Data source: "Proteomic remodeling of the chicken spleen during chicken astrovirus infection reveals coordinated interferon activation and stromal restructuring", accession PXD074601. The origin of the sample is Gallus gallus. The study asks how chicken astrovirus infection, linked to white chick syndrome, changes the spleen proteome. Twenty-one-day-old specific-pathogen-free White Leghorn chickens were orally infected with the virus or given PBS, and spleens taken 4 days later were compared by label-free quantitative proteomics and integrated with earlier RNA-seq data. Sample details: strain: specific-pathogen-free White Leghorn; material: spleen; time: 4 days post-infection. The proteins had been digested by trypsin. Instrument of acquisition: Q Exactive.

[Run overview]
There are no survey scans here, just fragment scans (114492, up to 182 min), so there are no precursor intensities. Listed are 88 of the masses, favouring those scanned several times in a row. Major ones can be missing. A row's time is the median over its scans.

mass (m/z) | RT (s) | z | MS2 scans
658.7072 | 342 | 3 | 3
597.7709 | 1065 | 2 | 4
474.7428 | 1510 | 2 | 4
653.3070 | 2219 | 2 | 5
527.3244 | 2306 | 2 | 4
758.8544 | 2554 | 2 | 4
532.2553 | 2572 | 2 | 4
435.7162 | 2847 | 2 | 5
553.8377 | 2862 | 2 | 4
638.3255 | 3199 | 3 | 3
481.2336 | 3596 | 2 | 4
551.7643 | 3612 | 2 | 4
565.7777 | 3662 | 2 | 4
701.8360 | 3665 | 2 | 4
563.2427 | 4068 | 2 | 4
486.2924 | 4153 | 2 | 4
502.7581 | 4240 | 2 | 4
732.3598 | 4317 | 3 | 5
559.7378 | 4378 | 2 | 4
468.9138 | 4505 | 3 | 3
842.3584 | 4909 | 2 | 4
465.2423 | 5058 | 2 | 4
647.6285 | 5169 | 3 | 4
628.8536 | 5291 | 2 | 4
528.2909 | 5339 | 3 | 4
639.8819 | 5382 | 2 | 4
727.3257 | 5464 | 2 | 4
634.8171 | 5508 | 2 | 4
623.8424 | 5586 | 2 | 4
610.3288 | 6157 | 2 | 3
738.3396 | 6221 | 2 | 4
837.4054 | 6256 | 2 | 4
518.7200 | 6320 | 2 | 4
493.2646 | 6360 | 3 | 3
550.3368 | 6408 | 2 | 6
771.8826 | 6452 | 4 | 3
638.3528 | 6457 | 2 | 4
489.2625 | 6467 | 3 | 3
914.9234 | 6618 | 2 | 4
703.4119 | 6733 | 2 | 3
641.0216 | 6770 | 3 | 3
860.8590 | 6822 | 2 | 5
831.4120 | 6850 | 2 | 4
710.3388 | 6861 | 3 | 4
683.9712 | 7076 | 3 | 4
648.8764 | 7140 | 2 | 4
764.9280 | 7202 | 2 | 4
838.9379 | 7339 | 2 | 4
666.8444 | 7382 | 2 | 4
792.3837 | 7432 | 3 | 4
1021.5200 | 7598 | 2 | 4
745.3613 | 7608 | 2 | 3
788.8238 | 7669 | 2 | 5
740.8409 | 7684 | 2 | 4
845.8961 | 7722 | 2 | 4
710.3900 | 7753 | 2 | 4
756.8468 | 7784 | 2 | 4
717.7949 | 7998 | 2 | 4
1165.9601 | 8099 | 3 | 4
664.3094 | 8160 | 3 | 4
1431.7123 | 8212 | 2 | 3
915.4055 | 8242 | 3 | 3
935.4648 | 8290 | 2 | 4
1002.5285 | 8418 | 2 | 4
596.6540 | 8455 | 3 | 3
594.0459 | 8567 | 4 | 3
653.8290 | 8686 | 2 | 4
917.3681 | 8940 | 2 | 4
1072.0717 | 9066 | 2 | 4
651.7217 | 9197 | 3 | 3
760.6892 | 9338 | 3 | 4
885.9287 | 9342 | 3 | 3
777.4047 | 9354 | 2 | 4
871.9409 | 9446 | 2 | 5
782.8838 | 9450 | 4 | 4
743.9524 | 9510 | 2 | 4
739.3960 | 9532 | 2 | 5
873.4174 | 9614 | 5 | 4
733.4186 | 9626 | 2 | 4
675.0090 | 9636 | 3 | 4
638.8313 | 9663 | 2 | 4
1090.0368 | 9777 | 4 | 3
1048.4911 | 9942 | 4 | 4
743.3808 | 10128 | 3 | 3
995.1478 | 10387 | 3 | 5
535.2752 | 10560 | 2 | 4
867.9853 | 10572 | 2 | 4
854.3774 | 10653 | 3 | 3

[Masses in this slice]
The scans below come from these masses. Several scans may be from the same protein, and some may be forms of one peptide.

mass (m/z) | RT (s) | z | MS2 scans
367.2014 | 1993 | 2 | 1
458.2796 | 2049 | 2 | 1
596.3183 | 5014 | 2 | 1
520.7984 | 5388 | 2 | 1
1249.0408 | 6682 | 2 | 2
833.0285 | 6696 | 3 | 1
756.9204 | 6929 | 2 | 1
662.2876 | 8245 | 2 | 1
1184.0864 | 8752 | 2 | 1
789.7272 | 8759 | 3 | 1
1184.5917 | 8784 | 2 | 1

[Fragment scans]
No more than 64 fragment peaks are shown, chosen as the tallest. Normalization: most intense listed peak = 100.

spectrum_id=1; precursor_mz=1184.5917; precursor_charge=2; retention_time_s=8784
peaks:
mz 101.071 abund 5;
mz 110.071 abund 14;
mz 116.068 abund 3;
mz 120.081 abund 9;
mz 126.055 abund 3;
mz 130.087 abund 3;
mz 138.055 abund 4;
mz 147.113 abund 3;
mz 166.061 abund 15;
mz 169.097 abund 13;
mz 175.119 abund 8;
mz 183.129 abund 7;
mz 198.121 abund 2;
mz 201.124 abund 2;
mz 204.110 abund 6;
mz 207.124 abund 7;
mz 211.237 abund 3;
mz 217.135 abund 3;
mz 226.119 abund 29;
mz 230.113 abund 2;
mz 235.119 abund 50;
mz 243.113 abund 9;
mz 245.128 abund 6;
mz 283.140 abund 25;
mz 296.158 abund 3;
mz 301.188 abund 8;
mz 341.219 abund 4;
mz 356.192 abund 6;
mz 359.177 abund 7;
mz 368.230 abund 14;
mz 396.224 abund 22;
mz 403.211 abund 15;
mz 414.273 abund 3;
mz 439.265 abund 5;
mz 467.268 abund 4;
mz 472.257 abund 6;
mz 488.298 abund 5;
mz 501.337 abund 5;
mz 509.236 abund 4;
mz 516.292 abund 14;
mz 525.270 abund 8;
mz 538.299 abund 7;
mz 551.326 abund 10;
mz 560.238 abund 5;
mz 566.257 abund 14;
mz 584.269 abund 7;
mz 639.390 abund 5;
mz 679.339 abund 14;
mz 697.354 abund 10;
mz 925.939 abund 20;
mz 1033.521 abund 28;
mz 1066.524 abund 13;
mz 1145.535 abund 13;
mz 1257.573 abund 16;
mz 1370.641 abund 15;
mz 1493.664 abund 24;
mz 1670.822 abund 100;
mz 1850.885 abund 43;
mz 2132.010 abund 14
Peak labels: y1+ +K at 147.113, y3+ +GP at 301.188, y4+ +I at 414.273, y5+ +H at 551.326, y11+ at 1145.535, y16+ at 1670.822, y20++ at 1033.521, b6+ at 584.269, b7+ +I at 697.354, y1-NH3+ at 130.087, b5-H2O+ at 509.236, b6-H2O+ at 566.257, b7-H2O+ at 679.339, int(PQG) at 283.140, int(PQGI) at 396.224, imm(Q) at 101.071, imm(H) at 110.071
Top candidate: ETAPQGIPSDLLSGC[Methylthio]TSLHIGPK isolated at M+1
Conf.: highly likely, 90%
Other candidates: none close

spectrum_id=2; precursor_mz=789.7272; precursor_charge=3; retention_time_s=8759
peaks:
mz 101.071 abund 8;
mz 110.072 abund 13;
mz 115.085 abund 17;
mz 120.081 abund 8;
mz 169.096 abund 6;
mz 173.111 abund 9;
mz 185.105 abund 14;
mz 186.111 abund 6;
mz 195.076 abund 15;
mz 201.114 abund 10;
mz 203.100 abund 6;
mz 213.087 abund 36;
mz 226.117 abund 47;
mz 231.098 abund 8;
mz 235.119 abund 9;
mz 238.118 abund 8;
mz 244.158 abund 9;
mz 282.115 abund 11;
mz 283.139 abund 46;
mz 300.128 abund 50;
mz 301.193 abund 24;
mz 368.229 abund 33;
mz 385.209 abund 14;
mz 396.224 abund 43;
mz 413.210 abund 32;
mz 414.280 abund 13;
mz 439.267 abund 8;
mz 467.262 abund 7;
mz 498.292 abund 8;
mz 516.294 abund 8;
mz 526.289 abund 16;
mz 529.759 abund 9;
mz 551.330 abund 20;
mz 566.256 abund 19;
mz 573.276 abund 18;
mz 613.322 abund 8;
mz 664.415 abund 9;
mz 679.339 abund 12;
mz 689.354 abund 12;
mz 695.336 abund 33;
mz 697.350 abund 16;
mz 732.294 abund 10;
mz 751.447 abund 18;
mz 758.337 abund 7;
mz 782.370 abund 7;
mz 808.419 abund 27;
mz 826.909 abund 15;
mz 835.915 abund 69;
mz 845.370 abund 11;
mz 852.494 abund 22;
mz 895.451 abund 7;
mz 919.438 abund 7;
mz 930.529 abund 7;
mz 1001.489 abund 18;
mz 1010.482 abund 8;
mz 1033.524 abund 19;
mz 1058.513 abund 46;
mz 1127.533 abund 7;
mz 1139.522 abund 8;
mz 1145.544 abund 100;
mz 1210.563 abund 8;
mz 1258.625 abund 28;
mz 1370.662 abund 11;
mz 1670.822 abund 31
Peak labels: y5+ at 551.330, y6+ +L at 664.415, y7+ +S at 751.447, y8+ +T at 852.494, y9+ +C[Methylthio] at 1001.489, y10+ +G at 1058.513, y10++ at 529.759, y11+ +S at 1145.544, y11++ at 573.276, y12+ +L at 1258.625, y16+ at 1670.822, y16++ at 835.915, y20++ at 1033.524, y20+++ at 689.354, b2+ +ET at 231.098, b7+ at 697.350, y11-H2O+ at 1127.533, y16-H2O++ at 826.909, b2-H2O+ at 213.087, b6-H2O+ at 566.256, b7-H2O+ at 679.339, a2+ at 203.100, int(AP) at 169.096, int(PQ) at 226.117, int(PQG) at 283.139, int(PQGI) at 396.224, int(PSDLL) at 526.289, int(PSDLLS) at 613.322, imm(Q) at 101.071, imm(H) at 110.072
Top candidate: ETAPQGIPSDLLSGC[Methylthio]TSLHIGPK
Conf.: almost certain, 99%
Other candidates: none close

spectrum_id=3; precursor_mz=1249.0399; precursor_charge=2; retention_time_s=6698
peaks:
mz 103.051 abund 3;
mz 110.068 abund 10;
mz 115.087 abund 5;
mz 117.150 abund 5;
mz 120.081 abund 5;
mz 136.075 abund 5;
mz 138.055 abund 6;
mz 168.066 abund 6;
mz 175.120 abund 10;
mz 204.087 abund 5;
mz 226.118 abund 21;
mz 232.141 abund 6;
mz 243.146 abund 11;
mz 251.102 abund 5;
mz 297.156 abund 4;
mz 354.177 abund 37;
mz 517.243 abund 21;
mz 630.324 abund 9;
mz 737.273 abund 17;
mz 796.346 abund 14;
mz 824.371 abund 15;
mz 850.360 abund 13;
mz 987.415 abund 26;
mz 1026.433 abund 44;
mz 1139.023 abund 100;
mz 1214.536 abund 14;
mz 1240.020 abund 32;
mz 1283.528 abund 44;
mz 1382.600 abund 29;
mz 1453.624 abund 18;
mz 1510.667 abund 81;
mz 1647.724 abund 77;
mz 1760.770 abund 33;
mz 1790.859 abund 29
Peak labels: y1+ +R at 175.120, y2+ +G at 232.141, y7+ at 796.346, y9+ +TE at 1026.433, y12+ +AAD at 1283.528, y13+ +V at 1382.600, y14+ +A at 1453.624, y15+ +G at 1510.667, y16+ +H at 1647.724, y16++ at 824.371, y21++ at 1139.023, b6+ at 737.273, b7+ +L at 850.360, b8+ +H at 987.415, b11+ +GAV at 1214.536, p-H2O++ at 1240.020, int(PQ) at 226.118, int(APQ) at 297.156, int(PQQ) at 354.177, int(PQQY) at 517.243, int(PQQYL) at 630.324, imm(Y) at 136.075
Top candidate: C[Methylthio]APQQYLHGAVAADTETC[Methylthio]SNIGR
Conf.: almost certain, 99%
Other candidates: none close

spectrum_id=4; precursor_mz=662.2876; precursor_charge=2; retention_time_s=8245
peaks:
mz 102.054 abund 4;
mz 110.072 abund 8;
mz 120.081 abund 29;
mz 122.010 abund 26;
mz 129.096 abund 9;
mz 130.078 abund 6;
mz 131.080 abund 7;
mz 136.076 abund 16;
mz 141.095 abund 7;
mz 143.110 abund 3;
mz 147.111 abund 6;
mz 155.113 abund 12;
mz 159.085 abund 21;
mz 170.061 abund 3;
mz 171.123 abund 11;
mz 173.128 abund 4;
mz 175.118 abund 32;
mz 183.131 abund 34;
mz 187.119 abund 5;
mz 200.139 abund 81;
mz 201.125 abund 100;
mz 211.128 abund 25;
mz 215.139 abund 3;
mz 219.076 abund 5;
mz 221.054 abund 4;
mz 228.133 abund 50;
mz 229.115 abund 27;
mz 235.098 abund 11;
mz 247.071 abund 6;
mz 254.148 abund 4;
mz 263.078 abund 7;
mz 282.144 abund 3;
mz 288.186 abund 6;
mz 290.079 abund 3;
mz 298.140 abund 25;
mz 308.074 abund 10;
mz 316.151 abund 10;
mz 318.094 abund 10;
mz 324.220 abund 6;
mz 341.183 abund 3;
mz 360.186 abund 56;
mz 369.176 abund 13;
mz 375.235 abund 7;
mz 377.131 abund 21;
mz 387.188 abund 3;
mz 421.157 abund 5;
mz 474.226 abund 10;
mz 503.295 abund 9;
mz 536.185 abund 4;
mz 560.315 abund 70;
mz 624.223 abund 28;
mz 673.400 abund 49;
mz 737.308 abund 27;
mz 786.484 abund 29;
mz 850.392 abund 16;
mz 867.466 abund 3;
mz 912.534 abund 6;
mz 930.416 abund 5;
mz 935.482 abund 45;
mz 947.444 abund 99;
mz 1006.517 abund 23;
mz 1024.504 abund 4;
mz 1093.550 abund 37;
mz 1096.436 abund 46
Peak labels: y1+ +R at 175.118, y5+ at 624.223, y6+ +I at 737.308, y7+ +L at 850.392, y8+ +P at 947.444, y8++ at 474.226, y9+ +C[Methylthio] at 1096.436, b2+ +NL at 228.133, b3+ +C[Methylthio] at 377.131, y8-NH3+ at 930.416, a2+ at 200.139
Top candidate: NLC[Methylthio]PLIC[Methylthio]DGQR
Conf.: almost certain, 99%
Other candidates: none close
Probably co-isolated: DLSAC[Methylthio]LLGQSLR/2 at m/z 661.34, with b3+ at 316.151, y3+ at 375.235, b4+ at 387.188, y4+ at 503.295, b5+ at 536.185, y5+ at 560.315, y6+ at 673.400, y7+ at 786.484, y8+ at 935.482, y9+ at 1006.517, y10+ at 1093.550

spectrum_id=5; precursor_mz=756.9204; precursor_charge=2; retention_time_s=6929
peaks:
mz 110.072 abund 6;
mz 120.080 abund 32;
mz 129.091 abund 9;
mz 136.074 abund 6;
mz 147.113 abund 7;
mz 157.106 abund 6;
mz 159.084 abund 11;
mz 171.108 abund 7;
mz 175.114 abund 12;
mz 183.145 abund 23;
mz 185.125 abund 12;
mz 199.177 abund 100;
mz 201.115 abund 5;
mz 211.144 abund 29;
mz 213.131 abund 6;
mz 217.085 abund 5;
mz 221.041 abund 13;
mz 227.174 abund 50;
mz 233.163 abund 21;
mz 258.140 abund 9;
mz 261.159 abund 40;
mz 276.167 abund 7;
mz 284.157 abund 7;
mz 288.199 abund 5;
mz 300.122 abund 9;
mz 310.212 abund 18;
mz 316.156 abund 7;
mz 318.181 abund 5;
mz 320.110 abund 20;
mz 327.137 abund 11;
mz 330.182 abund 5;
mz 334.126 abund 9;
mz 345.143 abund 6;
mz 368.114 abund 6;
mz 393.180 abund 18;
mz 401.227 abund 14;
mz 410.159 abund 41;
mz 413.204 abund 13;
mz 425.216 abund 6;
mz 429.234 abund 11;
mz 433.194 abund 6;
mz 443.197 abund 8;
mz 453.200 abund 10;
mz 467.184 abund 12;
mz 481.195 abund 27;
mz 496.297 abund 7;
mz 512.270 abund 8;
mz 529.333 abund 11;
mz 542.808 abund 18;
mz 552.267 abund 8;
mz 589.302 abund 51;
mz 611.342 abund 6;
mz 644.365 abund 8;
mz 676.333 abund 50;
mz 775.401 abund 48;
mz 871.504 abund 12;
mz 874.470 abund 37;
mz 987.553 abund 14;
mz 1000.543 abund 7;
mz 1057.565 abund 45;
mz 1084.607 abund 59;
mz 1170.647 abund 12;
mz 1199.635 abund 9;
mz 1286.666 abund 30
Peak labels: y1+ +K at 147.113, y3+ +MD at 393.180, y5+ +PV at 589.302, y6+ +S at 676.333, y7+ +V at 775.401, y8+ +V at 874.470, y9+ +L at 987.553, y10+ +P at 1084.607, y10++ at 542.808, y11+ +D at 1199.635, y12+ +S at 1286.666, b2+ +LL at 227.174, b4+ +SD at 429.234, a2+ at 199.177, int(PL) at 211.144, int(SDP) at 300.122, int(PLV) at 310.212, int(LSDP) at 413.204, int(PVMD) at 443.197
Top candidate: LLSDPLVVSPVMDK
Conf.: almost certain, 99%
Other candidates: none close

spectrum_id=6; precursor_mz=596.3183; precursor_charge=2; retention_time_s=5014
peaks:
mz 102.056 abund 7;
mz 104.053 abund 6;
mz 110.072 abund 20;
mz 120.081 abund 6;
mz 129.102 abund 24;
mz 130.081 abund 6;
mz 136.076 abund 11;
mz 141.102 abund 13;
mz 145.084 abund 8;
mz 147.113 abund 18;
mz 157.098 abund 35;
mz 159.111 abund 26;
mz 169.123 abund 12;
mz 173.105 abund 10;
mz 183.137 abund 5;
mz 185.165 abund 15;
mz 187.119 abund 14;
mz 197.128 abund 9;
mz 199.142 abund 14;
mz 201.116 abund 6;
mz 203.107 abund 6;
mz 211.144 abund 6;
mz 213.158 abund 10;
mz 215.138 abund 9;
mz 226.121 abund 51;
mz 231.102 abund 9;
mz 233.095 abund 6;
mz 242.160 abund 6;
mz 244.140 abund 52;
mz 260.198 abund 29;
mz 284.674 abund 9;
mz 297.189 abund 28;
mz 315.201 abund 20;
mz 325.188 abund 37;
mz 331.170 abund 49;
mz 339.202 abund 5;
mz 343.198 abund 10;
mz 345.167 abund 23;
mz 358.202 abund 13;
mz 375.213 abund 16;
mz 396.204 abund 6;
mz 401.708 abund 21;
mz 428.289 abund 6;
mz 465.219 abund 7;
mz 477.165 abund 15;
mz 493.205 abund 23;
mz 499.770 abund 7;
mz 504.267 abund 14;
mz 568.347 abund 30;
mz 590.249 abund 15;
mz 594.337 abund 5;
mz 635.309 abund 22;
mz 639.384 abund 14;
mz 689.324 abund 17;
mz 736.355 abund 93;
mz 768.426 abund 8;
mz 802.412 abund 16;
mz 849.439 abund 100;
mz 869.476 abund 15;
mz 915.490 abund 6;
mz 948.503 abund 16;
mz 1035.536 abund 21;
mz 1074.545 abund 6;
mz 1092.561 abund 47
Peak labels: y1+ +K at 147.113, y2+ +L at 260.198, y4+ +ED at 504.267, y5+ +M at 635.309, y6+ +T at 736.355, y7+ +I at 849.439, y8+ +V at 948.503, y9+ +S at 1035.536, y10+ +G at 1092.561, b2+ +VG at 157.098, b4+ +SV at 343.198, y10-H2O+ at 1074.545, b3-H2O+ at 226.121, b4-H2O+ at 325.188, a2+ at 129.102, a4+ at 315.201, int(VI-CO) at 185.165, int(IT-H2O) at 197.128, int(VI) at 213.158, int(IT) at 215.138, int(TM) at 233.095, int(TMED) at 477.165, imm(E) at 102.056, imm(M) at 104.053
Top candidate: VGSVITMEDLK
Conf.: almost certain, 99%
Other candidates: none close

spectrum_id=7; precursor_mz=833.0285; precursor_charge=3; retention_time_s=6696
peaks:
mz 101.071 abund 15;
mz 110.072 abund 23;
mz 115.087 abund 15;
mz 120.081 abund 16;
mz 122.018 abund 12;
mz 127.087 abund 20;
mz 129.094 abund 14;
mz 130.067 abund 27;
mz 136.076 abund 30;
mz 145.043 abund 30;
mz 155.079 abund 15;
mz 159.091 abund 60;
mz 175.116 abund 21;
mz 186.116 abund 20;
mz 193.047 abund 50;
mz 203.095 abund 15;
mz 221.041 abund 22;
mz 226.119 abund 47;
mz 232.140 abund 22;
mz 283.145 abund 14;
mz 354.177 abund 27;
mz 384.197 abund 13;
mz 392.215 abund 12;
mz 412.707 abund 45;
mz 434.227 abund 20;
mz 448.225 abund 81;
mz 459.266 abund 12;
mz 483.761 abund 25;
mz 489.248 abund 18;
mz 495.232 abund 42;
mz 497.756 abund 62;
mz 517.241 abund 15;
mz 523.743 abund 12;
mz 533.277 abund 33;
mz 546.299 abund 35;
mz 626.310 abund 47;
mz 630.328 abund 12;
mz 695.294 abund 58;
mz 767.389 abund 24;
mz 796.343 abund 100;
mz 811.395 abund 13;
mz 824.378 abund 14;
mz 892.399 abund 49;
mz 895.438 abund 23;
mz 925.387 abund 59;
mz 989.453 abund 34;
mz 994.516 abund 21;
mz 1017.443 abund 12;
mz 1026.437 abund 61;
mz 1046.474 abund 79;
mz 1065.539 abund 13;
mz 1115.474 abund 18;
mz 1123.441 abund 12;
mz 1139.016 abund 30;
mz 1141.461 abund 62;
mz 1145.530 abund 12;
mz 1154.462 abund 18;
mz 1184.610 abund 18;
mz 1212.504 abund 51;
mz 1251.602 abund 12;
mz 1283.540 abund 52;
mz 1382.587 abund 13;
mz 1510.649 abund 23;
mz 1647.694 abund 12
The same neutral mass as scan 3, in a different charge state and at about the same time. Recurring here: that scan's y7+, y9+, y12+, y13+, y15+, y16+, y16++ and y21++.
Peak labels: y1+ +R at 175.116, y2+ +G at 232.140, y4+ +NI at 459.266, y5+ +S at 546.299, y6+ +C[Methylthio] at 695.294, y7+ +T at 796.343, y8+ +E at 925.387, y9+ +T at 1026.437, y10+ +D at 1141.461, y11+ +A at 1212.504, y12+ +A at 1283.540, y13+ +V at 1382.587, y15+ +GA at 1510.649, y16+ +H at 1647.694, y16++ at 824.378, y21++ at 1139.016, b2+ +C[Methylthio]A at 221.041, b10+ at 1115.474, y10-H2O+ at 1123.441, y19-H2O++ at 1017.443, a2+ at 193.047, int(PQ) at 226.119, int(PQQ) at 354.177, int(PQQY) at 517.241, int(PQQYL) at 630.328, imm(Q) at 101.071, imm(H) at 110.072, imm(Y) at 136.076
Top candidate: C[Methylthio]APQQYLHGAVAADTETC[Methylthio]SNIGR
Conf.: almost certain, 99%
Other candidates: none close

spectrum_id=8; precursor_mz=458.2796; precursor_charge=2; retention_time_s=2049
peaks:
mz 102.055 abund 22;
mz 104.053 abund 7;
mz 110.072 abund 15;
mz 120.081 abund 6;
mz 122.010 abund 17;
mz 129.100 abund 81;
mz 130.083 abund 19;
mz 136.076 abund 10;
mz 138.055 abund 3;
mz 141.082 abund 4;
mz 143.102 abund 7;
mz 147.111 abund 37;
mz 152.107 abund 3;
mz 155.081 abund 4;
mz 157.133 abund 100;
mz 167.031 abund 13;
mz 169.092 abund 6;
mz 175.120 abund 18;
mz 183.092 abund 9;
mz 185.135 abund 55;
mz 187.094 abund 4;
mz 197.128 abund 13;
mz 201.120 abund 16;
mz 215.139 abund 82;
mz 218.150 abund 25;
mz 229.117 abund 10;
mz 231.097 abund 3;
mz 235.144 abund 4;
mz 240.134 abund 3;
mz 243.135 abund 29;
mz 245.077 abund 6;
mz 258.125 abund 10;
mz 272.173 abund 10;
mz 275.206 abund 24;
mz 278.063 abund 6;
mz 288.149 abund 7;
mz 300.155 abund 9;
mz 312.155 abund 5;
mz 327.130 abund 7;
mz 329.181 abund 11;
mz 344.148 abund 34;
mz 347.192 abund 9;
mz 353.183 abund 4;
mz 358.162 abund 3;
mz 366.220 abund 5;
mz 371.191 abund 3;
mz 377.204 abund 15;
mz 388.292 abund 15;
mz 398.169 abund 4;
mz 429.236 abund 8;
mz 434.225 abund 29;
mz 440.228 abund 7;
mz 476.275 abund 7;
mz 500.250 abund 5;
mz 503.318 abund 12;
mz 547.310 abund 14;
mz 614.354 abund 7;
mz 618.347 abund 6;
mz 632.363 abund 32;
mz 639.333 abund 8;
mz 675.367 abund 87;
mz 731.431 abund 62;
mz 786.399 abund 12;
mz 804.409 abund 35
Peak labels: y1+ +K at 147.111, y2+ +K at 275.206, y3+ +I at 388.292, y4+ +D at 503.318, y5+ +E at 632.363, y6+ +V at 731.431, y6++ at 366.220, y5-H2O+ at 614.354, a2+ at 157.133, int(VED) at 344.148, int(EDI) at 358.162, imm(E) at 102.055
Top candidate: ALVEDIKK
Conf.: almost certain, 99%
Other candidates: none close

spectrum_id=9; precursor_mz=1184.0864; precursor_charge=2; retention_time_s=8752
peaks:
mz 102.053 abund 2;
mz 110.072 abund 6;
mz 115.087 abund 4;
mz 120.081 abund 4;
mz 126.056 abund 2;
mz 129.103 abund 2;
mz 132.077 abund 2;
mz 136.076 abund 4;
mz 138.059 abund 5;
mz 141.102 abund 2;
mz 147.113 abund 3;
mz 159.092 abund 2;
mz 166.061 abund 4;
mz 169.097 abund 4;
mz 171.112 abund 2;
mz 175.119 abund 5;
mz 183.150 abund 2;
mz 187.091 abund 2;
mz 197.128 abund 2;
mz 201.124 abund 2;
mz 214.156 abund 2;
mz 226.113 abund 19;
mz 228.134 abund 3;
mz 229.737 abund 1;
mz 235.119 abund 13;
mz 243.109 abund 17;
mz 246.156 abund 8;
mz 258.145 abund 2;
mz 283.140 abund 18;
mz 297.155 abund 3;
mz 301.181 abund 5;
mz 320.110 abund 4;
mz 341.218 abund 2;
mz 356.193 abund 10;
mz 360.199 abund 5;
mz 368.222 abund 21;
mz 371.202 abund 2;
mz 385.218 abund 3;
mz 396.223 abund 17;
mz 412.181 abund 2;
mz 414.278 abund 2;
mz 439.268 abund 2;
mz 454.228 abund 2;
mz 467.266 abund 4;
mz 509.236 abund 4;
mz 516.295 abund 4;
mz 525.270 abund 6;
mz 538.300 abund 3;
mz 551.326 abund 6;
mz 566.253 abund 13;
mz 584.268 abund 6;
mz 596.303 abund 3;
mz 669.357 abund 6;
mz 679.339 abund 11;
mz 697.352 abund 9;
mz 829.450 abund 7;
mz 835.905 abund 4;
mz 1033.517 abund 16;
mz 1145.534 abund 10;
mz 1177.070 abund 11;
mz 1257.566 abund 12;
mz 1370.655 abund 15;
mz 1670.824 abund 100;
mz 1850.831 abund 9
The same neutral mass as scan 2, at another charge and at about the same time. Recurring here: scan 2's b7+, y5+, y11+, y16+, y16++ and y20++.
Peak labels: y1+ +K at 147.113, y3+ +GP at 301.181, y4+ +I at 414.278, y5+ +H at 551.326, y11+ at 1145.534, y16+ at 1670.824, y16++ at 835.905, y20++ at 1033.517, b6+ at 584.268, b7+ +I at 697.352, y1-H2O+ at 129.103, b5-H2O+ at 509.236, b6-H2O+ at 566.253, b7-H2O+ at 679.339, a7+ at 669.357, int(AP-CO) at 141.102, int(AP) at 169.097, int(GI) at 171.112, int(LS) at 201.124, int(LSG) at 258.145, int(PQG) at 283.140, int(APQ) at 297.155, int(PQGI) at 396.223, imm(H) at 110.072
Top candidate: ETAPQGIPSDLLSGC[Methylthio]TSLHIGPK
Conf.: highly likely, 90%
Other candidates: none close

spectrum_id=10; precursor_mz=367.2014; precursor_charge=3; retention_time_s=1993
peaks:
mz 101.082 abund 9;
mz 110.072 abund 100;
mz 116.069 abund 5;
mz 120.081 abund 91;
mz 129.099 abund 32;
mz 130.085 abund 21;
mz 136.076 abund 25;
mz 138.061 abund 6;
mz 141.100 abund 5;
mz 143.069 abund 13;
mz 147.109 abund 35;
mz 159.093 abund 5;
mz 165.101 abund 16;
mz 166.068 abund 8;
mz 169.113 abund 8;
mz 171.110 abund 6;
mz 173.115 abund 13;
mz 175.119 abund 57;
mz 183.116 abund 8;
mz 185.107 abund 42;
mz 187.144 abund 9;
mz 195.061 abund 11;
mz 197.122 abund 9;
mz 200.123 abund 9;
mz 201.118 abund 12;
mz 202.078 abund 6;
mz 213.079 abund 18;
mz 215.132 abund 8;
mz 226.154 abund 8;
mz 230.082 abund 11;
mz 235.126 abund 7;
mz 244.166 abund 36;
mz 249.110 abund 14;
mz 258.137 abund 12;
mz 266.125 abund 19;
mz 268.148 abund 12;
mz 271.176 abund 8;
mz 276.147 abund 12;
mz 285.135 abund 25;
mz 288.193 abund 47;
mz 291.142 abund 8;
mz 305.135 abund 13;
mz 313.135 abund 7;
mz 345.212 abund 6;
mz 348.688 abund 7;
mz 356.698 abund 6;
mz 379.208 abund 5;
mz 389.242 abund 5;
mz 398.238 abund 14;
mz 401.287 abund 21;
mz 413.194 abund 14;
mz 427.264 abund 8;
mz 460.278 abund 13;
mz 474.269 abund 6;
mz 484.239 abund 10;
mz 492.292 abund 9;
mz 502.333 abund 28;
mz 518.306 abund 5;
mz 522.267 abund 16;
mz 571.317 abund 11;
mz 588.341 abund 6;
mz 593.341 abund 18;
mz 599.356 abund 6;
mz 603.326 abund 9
Peak labels: y2+ +PK at 244.166, y3+ +T at 345.212, b2+ +FH at 285.135, b2++ at 143.069, b3+ +Q at 413.194, y1-NH3+ at 130.085, y2-H2O+ at 226.154, y4-H2O+ at 398.238, imm(H) at 110.072, imm(F) at 120.081
Top candidate: FHQASLATPK
Conf.: almost certain, 98%
Other candidates: none close

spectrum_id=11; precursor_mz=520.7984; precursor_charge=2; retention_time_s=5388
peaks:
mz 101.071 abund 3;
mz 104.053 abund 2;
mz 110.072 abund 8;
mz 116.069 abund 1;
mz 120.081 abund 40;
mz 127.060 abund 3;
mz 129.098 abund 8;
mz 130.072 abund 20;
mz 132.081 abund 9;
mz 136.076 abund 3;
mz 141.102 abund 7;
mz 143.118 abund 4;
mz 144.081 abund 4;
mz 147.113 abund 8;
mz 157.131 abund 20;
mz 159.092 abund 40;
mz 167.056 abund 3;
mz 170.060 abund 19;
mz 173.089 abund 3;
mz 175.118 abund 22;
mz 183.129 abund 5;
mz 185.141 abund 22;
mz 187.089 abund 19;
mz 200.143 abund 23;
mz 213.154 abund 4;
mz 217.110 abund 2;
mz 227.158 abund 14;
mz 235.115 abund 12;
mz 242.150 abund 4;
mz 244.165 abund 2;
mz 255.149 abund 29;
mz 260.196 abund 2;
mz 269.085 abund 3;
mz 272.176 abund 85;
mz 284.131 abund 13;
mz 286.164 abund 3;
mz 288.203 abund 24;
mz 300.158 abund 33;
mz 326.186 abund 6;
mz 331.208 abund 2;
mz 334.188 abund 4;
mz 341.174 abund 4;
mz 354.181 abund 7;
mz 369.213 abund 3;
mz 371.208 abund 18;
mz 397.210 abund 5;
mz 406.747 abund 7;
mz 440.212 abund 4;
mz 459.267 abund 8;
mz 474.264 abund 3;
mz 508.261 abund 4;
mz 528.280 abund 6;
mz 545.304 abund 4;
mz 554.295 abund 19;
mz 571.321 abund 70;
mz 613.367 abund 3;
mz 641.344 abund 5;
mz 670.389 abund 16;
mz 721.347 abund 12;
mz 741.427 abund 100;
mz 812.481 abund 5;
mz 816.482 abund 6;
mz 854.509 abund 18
Peak labels: y1+ +R at 175.118, y2+ +I at 288.203, y4+ +GE at 474.264, y5+ +P at 571.321, y5++ at 286.164, y6+ +V at 670.389, y7+ +A at 741.427, y8+ +I at 854.509, b3+ +WIA at 371.208, y5-NH3+ at 554.295, a2+ at 272.176, int(GEI) at 300.158, int(PGEI) at 397.210, imm(W) at 159.092
Top candidate: WIAVPGEIR
Conf.: almost certain, 99%
Other candidates: none close

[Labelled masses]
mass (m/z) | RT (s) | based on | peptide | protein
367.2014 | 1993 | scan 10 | FHQASLATPK | GGT5
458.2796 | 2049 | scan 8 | ALVEDIKK | GGT5
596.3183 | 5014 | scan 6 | VGSVITMEDLK | GGT5
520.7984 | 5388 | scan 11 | WIAVPGEIR | GGT5
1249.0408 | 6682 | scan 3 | C[Methylthio]APQQYLHGAVAADTETC[Methylthio]SNIGR | GGT5
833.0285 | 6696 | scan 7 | C[Methylthio]APQQYLHGAVAADTETC[Methylthio]SNIGR | GGT5
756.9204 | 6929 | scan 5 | LLSDPLVVSPVMDK | GGT5
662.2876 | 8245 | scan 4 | NLC[Methylthio]PLIC[Methylthio]DGQR | GGT5
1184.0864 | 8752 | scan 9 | ETAPQGIPSDLLSGC[Methylthio]TSLHIGPK | GGT5
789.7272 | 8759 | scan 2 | ETAPQGIPSDLLSGC[Methylthio]TSLHIGPK | GGT5
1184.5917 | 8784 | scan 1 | ETAPQGIPSDLLSGC[Methylthio]TSLHIGPK isolated at M+1 | GGT5

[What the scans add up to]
- Scans 1, 2, 3, 4, 5, 6, 7, 8, 9, 10 and 11: 8 peptides of Glutathione hydrolase (GGT5, A0A8V1AD56). These scans cover residues 150-172, 225-256, 280-293, 306-316, 352-370 and 414-423 of its 674 residues.